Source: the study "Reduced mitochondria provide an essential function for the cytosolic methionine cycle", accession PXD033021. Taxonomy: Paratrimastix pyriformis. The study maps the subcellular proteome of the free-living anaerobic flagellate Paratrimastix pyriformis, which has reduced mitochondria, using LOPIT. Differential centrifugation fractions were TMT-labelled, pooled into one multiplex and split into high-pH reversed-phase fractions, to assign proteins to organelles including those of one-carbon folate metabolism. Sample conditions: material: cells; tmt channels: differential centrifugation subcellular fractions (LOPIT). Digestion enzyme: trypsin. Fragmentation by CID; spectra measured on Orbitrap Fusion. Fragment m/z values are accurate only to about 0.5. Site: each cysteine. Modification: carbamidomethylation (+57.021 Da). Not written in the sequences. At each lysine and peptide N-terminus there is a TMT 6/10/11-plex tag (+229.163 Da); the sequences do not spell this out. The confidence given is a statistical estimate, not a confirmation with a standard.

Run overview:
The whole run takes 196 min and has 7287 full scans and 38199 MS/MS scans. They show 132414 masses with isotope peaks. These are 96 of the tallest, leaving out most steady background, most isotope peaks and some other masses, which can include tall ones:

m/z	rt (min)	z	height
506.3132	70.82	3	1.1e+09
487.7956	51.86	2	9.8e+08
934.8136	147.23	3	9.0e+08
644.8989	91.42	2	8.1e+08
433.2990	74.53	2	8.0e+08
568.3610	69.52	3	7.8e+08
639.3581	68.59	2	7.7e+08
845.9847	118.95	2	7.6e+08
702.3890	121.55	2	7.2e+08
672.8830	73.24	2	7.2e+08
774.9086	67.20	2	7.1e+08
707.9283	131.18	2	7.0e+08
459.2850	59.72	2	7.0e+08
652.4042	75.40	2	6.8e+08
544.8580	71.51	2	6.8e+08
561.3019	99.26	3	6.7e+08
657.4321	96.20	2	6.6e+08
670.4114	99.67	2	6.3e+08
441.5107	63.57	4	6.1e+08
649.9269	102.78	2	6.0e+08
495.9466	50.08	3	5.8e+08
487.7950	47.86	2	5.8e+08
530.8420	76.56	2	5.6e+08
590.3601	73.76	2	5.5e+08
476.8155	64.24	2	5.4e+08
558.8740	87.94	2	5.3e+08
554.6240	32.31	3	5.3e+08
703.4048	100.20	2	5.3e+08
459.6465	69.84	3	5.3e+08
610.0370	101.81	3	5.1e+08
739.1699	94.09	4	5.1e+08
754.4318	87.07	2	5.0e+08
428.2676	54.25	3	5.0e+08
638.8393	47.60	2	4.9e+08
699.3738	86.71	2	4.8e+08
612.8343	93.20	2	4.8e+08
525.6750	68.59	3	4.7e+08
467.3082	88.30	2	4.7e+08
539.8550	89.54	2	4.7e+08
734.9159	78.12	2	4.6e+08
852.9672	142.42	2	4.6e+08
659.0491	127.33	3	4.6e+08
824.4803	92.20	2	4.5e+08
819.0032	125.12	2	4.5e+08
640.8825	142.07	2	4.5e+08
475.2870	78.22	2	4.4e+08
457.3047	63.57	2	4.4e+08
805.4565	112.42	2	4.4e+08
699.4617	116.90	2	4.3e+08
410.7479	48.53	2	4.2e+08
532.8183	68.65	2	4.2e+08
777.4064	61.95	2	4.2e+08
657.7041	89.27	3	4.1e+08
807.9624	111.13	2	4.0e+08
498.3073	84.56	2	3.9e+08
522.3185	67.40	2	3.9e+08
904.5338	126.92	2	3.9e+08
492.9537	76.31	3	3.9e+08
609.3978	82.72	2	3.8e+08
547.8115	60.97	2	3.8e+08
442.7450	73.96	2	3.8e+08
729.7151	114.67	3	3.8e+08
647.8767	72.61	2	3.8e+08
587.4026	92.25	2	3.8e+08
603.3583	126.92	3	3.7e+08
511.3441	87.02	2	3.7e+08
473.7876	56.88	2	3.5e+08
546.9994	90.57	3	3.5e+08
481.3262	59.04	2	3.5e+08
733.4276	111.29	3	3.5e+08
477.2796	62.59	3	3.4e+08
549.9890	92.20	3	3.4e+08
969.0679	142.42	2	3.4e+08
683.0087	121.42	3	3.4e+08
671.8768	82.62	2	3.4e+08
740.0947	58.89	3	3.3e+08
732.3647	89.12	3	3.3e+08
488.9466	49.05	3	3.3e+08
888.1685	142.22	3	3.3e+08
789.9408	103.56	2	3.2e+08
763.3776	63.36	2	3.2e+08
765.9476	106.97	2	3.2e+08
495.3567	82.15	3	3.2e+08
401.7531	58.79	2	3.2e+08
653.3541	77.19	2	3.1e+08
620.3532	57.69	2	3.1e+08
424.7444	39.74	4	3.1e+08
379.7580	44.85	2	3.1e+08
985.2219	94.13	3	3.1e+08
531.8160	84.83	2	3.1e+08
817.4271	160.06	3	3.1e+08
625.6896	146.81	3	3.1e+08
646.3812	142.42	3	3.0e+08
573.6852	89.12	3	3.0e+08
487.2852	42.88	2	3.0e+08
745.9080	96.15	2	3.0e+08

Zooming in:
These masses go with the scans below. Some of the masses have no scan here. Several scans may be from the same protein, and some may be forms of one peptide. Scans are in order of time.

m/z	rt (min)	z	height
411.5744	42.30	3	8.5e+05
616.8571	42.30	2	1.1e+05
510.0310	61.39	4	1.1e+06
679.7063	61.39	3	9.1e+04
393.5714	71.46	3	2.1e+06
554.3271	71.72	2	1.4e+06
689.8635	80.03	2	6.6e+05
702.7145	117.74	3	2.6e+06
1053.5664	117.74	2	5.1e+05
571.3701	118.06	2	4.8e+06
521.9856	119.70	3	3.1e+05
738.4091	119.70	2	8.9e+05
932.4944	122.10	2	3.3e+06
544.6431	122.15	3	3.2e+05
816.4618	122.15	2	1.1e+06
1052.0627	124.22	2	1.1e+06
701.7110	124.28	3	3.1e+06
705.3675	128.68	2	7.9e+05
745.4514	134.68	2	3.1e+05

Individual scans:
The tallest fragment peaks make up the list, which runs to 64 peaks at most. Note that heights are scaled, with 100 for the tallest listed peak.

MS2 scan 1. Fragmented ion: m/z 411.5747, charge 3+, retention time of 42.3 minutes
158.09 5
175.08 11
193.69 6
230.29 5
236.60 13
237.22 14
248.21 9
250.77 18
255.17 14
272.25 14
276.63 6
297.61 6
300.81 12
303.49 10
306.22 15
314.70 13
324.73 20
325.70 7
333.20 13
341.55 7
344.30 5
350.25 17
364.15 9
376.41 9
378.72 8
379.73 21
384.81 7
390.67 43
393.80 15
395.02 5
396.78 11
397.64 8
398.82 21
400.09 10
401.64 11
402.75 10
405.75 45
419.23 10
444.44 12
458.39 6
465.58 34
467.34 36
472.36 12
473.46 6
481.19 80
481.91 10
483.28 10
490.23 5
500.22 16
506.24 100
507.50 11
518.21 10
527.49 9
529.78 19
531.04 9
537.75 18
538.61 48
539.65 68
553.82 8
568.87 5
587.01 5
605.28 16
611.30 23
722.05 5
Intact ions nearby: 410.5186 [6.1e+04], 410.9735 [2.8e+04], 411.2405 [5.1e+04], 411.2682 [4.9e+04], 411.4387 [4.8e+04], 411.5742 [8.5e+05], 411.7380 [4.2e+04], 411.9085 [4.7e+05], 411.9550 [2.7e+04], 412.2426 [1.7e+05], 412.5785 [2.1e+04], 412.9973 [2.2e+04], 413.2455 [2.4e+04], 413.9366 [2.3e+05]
Labelled peaks:
y1 +R	175.08
y2 +P	272.25
y3 +F	419.23
y4 +S	506.24
y5 +V	605.28
y5^2	303.49
b1^2 +R	193.69
b2 +N	500.22
b2^2	250.77
b3^2 +Q	314.70
b4^2 +V	364.15
b6^2 +SF	481.19
b7^2 +P	529.78
y1-NH3	158.09
b2-NH3	483.28
b3-NH3	611.30
a2 or b6-H2O^2	472.36
parent-H2O^3	405.75
Possible identities:
#1 RNQVSFPR (99%)
Source protein: Ribosomal protein L15 (PAPYR_7334, A0ABQ8UDB3)

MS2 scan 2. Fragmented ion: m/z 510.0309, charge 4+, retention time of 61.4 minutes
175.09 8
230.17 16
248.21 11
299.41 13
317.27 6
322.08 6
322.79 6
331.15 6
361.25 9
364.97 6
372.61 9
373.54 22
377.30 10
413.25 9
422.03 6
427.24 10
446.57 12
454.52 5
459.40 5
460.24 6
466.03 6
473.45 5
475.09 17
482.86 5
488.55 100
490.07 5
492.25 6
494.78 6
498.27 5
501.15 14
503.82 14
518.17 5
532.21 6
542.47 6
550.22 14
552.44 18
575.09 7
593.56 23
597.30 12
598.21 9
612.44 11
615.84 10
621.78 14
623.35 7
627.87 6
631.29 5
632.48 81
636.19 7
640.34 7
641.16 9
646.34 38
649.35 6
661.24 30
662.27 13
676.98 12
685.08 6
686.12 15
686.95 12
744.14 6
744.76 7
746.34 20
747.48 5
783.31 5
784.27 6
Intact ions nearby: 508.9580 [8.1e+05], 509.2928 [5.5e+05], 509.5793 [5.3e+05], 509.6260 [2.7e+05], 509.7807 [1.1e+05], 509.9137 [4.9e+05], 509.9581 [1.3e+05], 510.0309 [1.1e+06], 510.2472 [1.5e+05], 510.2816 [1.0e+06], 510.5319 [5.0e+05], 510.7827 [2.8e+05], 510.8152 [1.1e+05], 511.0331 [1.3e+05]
Labelled peaks:
y1 +R	175.09
y3 +TH	413.25
y4 +H	550.22
y5 +V	649.35
y6 +P	746.34
y6^2	373.54
y7^2 +K	552.44
y8^2 +C	632.48
b1 +M	361.25
b2 +N	475.09
b3 +W	661.24
b6^2 +ICK	646.34
b11^3	621.78
y4-H2O	532.21
y5-H2O	631.29
b3 M+1	662.27
y6 M+1	747.48
Possible identities:
#1 MNWICKPVHTHR (99%)
Source protein: Ribosomal protein L15 (PAPYR_7334, A0ABQ8UDB3)

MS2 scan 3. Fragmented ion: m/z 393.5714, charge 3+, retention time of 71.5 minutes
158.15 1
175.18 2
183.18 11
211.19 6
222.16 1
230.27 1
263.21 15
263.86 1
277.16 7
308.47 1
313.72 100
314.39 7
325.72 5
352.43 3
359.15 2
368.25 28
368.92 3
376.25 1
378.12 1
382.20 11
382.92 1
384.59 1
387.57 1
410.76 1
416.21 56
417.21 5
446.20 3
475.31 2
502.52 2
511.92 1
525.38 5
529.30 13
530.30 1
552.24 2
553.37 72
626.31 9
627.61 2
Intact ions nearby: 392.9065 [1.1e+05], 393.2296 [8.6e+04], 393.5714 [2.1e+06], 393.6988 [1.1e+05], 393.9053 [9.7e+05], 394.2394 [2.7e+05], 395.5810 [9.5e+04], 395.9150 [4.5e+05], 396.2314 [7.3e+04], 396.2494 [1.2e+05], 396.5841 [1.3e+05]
Labelled peaks:
y1 +R	175.18
y5	529.30
y6 +P	626.31
y6^2	313.72
b2 +WH	553.37
b2^2	277.16
b3^2 +P	325.72
b6^2 +LGA	446.20
a2	525.38
y7^2 or b4^2	382.20
y4 or b1	416.21
y5 M+1	530.30
Possible identities:
#1 WHPLGALR (99%)
Source protein: Major facilitator superfamily (MFS) profile domain-containing protein (PAPYR_1309, A0ABQ8USL7)

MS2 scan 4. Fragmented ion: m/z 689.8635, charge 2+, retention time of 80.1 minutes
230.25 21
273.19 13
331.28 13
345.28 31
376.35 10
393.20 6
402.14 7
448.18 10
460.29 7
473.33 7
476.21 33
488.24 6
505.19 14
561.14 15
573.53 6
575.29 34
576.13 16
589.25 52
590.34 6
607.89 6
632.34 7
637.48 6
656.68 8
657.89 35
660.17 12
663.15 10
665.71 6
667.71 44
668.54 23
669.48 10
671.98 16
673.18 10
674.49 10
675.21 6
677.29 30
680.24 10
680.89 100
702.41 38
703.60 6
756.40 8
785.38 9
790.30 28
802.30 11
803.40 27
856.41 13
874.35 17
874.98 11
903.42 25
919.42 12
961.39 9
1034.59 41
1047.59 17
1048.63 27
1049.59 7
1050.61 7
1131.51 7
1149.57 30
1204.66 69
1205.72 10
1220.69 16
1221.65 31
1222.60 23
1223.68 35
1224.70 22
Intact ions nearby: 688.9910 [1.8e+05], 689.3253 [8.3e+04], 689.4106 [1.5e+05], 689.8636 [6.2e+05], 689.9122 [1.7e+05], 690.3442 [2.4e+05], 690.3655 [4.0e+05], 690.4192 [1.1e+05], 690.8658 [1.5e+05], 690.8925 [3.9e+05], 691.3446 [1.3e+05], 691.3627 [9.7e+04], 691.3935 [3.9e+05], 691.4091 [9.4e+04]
Labelled peaks:
y4	505.19
y6 +TA	677.29
y7 +L	790.30
y8 +L	903.42
y9 +M	1034.59
b1 +D	345.28
b2 +M	476.21
b3 +L	589.25
b4 +L	702.41
b5 +T	803.40
b6 +A	874.35
b7 +S	961.39
b9 +QD	1204.66
y2-NH3	273.19
y4-NH3	488.24
b5-H2O	785.38
b6-H2O	856.41
a2	448.18
parent-H2O^2	680.89
b3 M+1	590.34
b4 M+1	703.60
b9 M+1	1205.72
Possible identities:
#1 DMLLTASQDR (99%)
Source protein: Phosphoenolpyruvate carboxykinase (PAPYR_1071, A0ABQ8V033)

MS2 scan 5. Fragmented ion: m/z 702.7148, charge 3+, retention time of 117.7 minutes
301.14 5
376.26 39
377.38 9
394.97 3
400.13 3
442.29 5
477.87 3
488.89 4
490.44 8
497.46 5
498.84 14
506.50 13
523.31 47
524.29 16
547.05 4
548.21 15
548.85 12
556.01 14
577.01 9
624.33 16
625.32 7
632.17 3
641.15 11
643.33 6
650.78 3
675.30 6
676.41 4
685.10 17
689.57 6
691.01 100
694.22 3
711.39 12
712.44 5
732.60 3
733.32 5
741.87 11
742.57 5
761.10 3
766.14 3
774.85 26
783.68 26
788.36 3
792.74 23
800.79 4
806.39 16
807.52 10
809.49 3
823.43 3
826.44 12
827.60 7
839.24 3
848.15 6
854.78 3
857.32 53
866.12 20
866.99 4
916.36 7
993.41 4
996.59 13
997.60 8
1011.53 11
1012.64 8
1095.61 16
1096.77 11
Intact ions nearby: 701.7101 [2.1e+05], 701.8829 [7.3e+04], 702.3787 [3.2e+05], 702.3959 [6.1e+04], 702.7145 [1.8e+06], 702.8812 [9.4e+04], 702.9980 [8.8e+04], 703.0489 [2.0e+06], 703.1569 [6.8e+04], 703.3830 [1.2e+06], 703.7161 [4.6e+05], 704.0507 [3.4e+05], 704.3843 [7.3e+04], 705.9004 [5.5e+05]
Labelled peaks:
y1 +K	376.26
y2 +F	523.31
y3 +T	624.33
y4 +S	711.39
y5 +D	826.44
y6^2 +Q	477.87
y7 +G	1011.53
y7^2	506.50
y8^2 +V	556.01
y9^2 +W[Trp->Kynurenin]	650.78
b2 +VL	442.29
b4 +NS	643.33
b5 +Y	806.39
b6 +W[Trp->Kynurenin]	996.59
b6^2	498.84
b7 +V	1095.61
b7^2	548.21
b8^2 +G	577.01
b9^2 +Q	641.15
b11^2 +DS	741.87
b12^2 +T	792.74
b13^2 +F	866.12
a1	301.14
y1 M+1	377.38
y2 M+1	524.29
y4 M+1	712.44
b5 M+1	807.52
y5 M+1	827.60
b6 M+1	997.60
y7 M+1	1012.64
b7 M+1	1096.77
Possible identities:
#1 VLNSYW[Trp->Kynurenin]VGQDSTFK (90%)
Source protein: Ribosomal protein L15 (PAPYR_7334, A0ABQ8UDB3)

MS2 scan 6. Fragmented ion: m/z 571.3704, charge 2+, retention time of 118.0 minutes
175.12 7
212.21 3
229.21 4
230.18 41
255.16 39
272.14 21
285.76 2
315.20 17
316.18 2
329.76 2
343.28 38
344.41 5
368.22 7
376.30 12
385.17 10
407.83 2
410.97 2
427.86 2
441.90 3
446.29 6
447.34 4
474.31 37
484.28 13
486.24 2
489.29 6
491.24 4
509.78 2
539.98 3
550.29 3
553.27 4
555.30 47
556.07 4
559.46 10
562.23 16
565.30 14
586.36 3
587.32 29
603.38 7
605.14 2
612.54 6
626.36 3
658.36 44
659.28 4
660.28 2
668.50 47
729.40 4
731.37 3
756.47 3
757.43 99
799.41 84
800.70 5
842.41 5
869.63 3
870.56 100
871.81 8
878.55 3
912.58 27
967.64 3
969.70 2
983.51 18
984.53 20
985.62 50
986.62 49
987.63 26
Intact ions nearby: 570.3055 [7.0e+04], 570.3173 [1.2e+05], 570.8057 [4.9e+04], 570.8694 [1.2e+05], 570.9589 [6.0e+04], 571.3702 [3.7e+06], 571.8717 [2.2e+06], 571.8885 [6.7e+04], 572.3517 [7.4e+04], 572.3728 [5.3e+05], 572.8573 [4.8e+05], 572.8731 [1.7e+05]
Labelled peaks:
y1 +R	175.12
y2 +P	272.14
y3 +I	385.17
y4 +V	484.28
y5 +A	555.30
y6 +L	668.50
y7 +M	799.41
b1 +L	343.28
b2 +M	474.31
b3 +L	587.32
b4 +A	658.36
b5 +V	757.43
b6 +I	870.56
b7 +P	967.64
y3-NH3	368.22
a1	315.20
a2	446.29
a3	559.46
a5	729.40
parent-H2O^2	562.23
b4 M+1	659.28
Possible identities:
#1 LMLAVIPR (99%)
Source protein: purine-nucleoside phosphorylase (PAPYR_1959, A0ABQ8UQF9)

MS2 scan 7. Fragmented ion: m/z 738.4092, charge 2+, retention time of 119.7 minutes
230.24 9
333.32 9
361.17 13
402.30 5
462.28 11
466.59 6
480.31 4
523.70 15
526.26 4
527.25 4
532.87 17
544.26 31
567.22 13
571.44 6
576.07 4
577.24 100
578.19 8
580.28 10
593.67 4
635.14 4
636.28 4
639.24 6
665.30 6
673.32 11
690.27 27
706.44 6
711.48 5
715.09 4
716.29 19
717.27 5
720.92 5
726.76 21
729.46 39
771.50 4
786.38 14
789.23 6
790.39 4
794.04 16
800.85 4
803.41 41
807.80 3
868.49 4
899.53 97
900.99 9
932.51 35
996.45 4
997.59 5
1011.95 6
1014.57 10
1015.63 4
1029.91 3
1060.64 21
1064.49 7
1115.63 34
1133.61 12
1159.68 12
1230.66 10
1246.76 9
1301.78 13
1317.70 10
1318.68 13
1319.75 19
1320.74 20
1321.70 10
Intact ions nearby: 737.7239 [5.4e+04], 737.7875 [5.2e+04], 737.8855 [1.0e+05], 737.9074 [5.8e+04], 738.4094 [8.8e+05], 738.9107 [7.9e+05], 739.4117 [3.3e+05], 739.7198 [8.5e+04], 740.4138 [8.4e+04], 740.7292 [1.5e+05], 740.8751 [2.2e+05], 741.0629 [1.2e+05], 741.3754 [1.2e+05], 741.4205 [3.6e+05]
Labelled peaks:
y5	544.26
y6 +E	673.32
y7 +L	786.38
y8 +L	899.53
y9 +D	1014.57
y10 +T	1115.63
b1 +M	361.17
b2 +T	462.28
b3 +D	577.24
b4 +L	690.27
b5 +L	803.41
b6 +E	932.51
b7 +Q	1060.64
b8 +V	1159.68
b9 +A	1230.66
b10 +A	1301.78
y5-H2O	526.26
y5-NH3	527.25
y9-H2O	996.45
y9-NH3	997.59
a1	333.32
parent-H2O^2	729.46
b3 M+1	578.19
y9 M+1	1015.63
Possible identities:
#1 MTDLLEQVAAR (99%)
Source protein: Protein kinase domain-containing protein (PAPYR_13102, A0ABQ8U526)

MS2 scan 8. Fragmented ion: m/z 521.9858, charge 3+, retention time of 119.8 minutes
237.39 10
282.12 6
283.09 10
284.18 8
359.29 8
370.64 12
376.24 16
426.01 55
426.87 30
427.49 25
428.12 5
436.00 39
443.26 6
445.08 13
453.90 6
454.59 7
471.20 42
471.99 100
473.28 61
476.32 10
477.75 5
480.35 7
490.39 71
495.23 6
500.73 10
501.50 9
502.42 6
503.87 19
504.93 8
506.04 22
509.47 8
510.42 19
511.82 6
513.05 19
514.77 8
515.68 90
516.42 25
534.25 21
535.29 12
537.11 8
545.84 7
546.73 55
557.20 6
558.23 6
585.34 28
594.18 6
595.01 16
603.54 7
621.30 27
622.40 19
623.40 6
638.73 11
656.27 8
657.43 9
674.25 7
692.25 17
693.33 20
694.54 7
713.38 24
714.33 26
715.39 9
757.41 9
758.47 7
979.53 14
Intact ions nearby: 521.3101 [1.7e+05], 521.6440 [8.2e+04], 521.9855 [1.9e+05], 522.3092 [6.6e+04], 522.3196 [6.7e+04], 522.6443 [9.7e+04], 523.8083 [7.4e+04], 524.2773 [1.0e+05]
Labelled peaks:
y5	585.34
y6 +E	714.33
b3 +VAA	471.20
b5 +LE	713.38
b7 +HE	979.53
b7^2	490.39
b8^2 +L	546.73
b10^2 +LA	638.73
a3	443.26
b6^2 or y7^2	426.01
y6 M+1	715.39
Possible identities:
#1 VAALEHELLALR (99%)
Source protein: GRIP and Coiled-Coil Domain Containing 88 (PAPYR_747, A0ABQ8UUD3)

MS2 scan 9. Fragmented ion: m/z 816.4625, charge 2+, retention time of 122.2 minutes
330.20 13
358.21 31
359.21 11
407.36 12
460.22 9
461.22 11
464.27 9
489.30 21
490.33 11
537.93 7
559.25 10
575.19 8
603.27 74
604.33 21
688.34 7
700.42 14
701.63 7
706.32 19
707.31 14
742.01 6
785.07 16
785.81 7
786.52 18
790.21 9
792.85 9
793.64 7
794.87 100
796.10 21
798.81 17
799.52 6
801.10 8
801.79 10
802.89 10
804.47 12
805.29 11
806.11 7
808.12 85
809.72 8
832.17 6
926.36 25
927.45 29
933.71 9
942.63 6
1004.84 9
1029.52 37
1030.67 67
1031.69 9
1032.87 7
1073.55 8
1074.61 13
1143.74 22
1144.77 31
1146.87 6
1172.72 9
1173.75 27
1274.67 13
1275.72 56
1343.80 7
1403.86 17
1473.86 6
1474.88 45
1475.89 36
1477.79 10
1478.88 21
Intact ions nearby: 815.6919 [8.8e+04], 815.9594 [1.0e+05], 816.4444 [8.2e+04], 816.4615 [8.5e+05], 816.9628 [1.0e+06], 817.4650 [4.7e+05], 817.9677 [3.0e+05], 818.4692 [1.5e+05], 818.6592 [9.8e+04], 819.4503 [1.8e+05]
Labelled peaks:
y4	460.22
y5 +V	559.25
y6 +F	706.32
y9 +PLL	1029.52
y10 +N	1143.74
y11 +M	1274.67
b1 +Q	358.21
b2 +M	489.30
b3 +N	603.27
b4 +P	700.42
b6 +LL	926.36
b7 +F	1073.55
b8 +V	1172.72
y6-H2O	688.34
b10-NH3	1343.80
a1	330.20
a2	461.22
a3	575.19
b1 M+1	359.21
b3 M+1	604.33
Possible identities:
#1 QMNPLLFVSTPR (99%)
Source protein: Major facilitator superfamily (MFS) profile domain-containing protein (PAPYR_1309, A0ABQ8USL7)

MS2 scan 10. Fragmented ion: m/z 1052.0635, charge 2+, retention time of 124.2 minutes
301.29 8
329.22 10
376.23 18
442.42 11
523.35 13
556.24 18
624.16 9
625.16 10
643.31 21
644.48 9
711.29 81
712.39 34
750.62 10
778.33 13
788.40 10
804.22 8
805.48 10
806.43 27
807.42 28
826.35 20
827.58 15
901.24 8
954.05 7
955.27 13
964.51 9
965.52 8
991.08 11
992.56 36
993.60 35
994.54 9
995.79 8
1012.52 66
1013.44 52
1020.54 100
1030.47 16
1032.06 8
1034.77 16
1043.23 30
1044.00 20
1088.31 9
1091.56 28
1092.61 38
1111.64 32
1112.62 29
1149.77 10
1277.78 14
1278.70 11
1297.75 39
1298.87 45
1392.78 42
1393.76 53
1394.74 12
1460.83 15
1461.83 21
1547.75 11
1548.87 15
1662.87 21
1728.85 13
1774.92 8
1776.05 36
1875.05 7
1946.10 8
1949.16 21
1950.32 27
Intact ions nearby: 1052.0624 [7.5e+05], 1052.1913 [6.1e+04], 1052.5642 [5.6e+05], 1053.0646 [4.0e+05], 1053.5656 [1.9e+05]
Against scan 5, this peptide measures about 3.01 Da lighter. The peaks in common include scan 5's b2, b4, b5, y1, y2, y3, y4 and y5.
Labelled peaks:
y1 +K	376.23
y2 +F	523.35
y3 +T	624.16
y4 +S	711.29
y5 +D	826.35
y6 +Q[Deamidated]	955.27
y7 +G	1012.52
y8 +V	1111.64
y9 +W	1297.75
y10 +Y	1460.83
y11 +S	1547.75
y13 +LN	1774.92
b1 +V	329.22
b2 +L	442.42
b3 +N	556.24
b4 +S	643.31
b5 +Y	806.43
b6 +W	992.56
b7 +V	1091.56
b9 +GQ[Deamidated]	1277.78
b10 +D	1392.78
b5-H2O	788.40
b11-H2O	1461.83
a1	301.29
a5	778.33
a6	964.51
parent-H2O^2	1043.23
b4 M+1	644.48
y4 M+1	712.39
y7 M+1	1013.44
b9 M+1	1278.70
Possible identities:
#1 VLNSYWVGQ[Deamidated]DSTFK (95%)
Source protein: Ribosomal protein L15 (PAPYR_7334, A0ABQ8UDB3)

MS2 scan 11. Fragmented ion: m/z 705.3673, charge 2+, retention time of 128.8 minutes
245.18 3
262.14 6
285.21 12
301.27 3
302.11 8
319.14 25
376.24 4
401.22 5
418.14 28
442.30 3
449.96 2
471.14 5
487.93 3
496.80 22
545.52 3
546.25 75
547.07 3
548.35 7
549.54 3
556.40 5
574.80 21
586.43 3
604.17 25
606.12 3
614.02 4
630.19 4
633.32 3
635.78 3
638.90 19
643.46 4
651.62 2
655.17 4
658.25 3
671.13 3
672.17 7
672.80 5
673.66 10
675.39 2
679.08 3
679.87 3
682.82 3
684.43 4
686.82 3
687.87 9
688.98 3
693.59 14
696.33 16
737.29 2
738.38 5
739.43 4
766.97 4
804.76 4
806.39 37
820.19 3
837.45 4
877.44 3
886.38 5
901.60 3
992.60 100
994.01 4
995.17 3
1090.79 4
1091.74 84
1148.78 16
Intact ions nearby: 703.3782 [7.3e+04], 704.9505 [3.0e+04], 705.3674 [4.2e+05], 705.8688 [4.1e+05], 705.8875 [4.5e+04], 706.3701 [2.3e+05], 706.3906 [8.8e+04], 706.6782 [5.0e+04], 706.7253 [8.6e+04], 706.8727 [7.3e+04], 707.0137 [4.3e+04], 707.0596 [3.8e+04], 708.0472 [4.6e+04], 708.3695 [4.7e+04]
Compared with scan 10, the neutral mass is about 693.39 Da lighter. Shared peaks include that scan's b2, b3, b4, b5, b6 and b7. Shifted by that mass: scan 10's y6 to 262.14 (y2 here), y7 to 319.14 (y3 here), y8 to 418.14 (y4 here), y9 to 604.17 (y5 here).
Labelled peaks:
y2 +QD	262.14
y3 +G	319.14
y4 +V	418.14
y5 +W	604.17
b2 +VL	442.30
b3 +N	556.40
b4 +S	643.46
b5 +Y	806.39
b6 +W	992.60
b7 +V	1091.74
b8 +G	1148.78
y2-NH3	245.18
y3-NH3	302.11
y4-NH3	401.22
y5-H2O	586.43
y7-NH3	837.45
parent-H2O^2	696.33
Possible identities:
#1 VLNSYWVGQD (99%)
Source protein: Ribosomal protein L15 (PAPYR_7334, A0ABQ8UDB3)

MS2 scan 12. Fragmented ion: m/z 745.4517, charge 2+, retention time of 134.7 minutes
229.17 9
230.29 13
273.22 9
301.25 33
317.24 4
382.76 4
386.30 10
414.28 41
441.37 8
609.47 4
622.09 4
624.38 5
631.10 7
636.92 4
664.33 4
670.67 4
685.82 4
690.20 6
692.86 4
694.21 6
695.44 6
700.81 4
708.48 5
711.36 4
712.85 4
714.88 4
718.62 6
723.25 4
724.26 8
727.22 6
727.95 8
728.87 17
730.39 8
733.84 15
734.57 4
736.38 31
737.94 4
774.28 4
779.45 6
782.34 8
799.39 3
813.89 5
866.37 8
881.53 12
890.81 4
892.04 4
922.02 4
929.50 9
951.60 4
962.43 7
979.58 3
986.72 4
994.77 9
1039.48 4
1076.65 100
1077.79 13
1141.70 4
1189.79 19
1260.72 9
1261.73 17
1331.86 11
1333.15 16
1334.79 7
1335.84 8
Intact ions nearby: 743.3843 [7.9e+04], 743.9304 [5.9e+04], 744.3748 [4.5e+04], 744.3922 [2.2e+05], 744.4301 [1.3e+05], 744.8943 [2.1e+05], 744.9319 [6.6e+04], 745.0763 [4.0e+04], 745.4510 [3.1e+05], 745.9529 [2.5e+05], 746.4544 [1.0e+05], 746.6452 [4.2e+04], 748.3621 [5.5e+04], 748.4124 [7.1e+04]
Labelled peaks:
y5	609.47
y6 +V	708.48
y7 +A	779.45
y8 +S	866.37
y9 +L	979.58
y10 +P	1076.65
y11 +L	1189.79
b1 +A	301.25
b2 +L	414.28
b4 +PL	624.38
b5 +S	711.36
b6 +A	782.34
b7 +V	881.53
b8 +L	994.77
b9 +F	1141.70
a1	273.22
a2	386.30
parent-H2O^2	736.38
y10 M+1	1077.79
Possible identities:
#1 ALPLSAVLFSSR (99%)
Source protein: Major facilitator superfamily (MFS) profile domain-containing protein (PAPYR_1309, A0ABQ8USL7)

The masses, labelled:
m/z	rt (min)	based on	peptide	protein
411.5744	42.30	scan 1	RNQVSFPR	Ribosomal protein L15 (A0ABQ8UDB3)
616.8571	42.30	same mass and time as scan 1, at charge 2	RNQVSFPR	Ribosomal protein L15 (A0ABQ8UDB3)
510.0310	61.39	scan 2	MNWICKPVHTHR	Ribosomal protein L15 (A0ABQ8UDB3)
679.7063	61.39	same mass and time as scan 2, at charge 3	MNWICKPVHTHR	Ribosomal protein L15 (A0ABQ8UDB3)
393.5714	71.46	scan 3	WHPLGALR	Major facilitator superfamily (MFS) profile domain-containing protein (A0ABQ8USL7)
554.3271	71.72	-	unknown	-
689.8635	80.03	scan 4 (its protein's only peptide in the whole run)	DMLLTASQDR	Phosphoenolpyruvate carboxykinase (A0ABQ8V033) (rests on one peptide)
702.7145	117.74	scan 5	VLNSYW[Trp->Kynurenin]VGQDSTFK	Ribosomal protein L15 (A0ABQ8UDB3)
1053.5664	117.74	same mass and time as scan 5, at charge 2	VLNSYW[Trp->Kynurenin]VGQDSTFK	Ribosomal protein L15 (A0ABQ8UDB3)
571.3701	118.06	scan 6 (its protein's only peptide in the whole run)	LMLAVIPR	purine-nucleoside phosphorylase (A0ABQ8UQF9) (rests on one peptide)
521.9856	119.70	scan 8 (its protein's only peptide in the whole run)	VAALEHELLALR	GRIP and Coiled-Coil Domain Containing 88 (A0ABQ8UUD3) (rests on one peptide)
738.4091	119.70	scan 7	MTDLLEQVAAR	Protein kinase domain-containing protein (A0ABQ8U526)
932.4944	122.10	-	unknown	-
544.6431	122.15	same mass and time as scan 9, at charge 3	QMNPLLFVSTPR	Major facilitator superfamily (MFS) profile domain-containing protein (A0ABQ8USL7)
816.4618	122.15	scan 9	QMNPLLFVSTPR	Major facilitator superfamily (MFS) profile domain-containing protein (A0ABQ8USL7)
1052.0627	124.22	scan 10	VLNSYWVGQ[Deamidated]DSTFK	Ribosomal protein L15 (A0ABQ8UDB3)
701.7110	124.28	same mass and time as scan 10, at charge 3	VLNSYWVGQ[Deamidated]DSTFK	Ribosomal protein L15 (A0ABQ8UDB3)
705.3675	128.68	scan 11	VLNSYWVGQD	Ribosomal protein L15 (A0ABQ8UDB3)
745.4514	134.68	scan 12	ALPLSAVLFSSR	Major facilitator superfamily (MFS) profile domain-containing protein (A0ABQ8USL7)

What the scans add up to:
- Scans 1, 2, 5, 10 and 11: 4 peptides of Ribosomal protein L15 (PAPYR_7334, A0ABQ8UDB3). These scans cover residues 113-126, 146-157 and 193-200 of its 202 residues.
- Scans 3, 9 and 12: 3 peptides of Major facilitator superfamily (MFS) profile domain-containing protein (PAPYR_1309, A0ABQ8USL7). These scans cover residues 122-133, 210-221 and 469-476 of its 517 residues.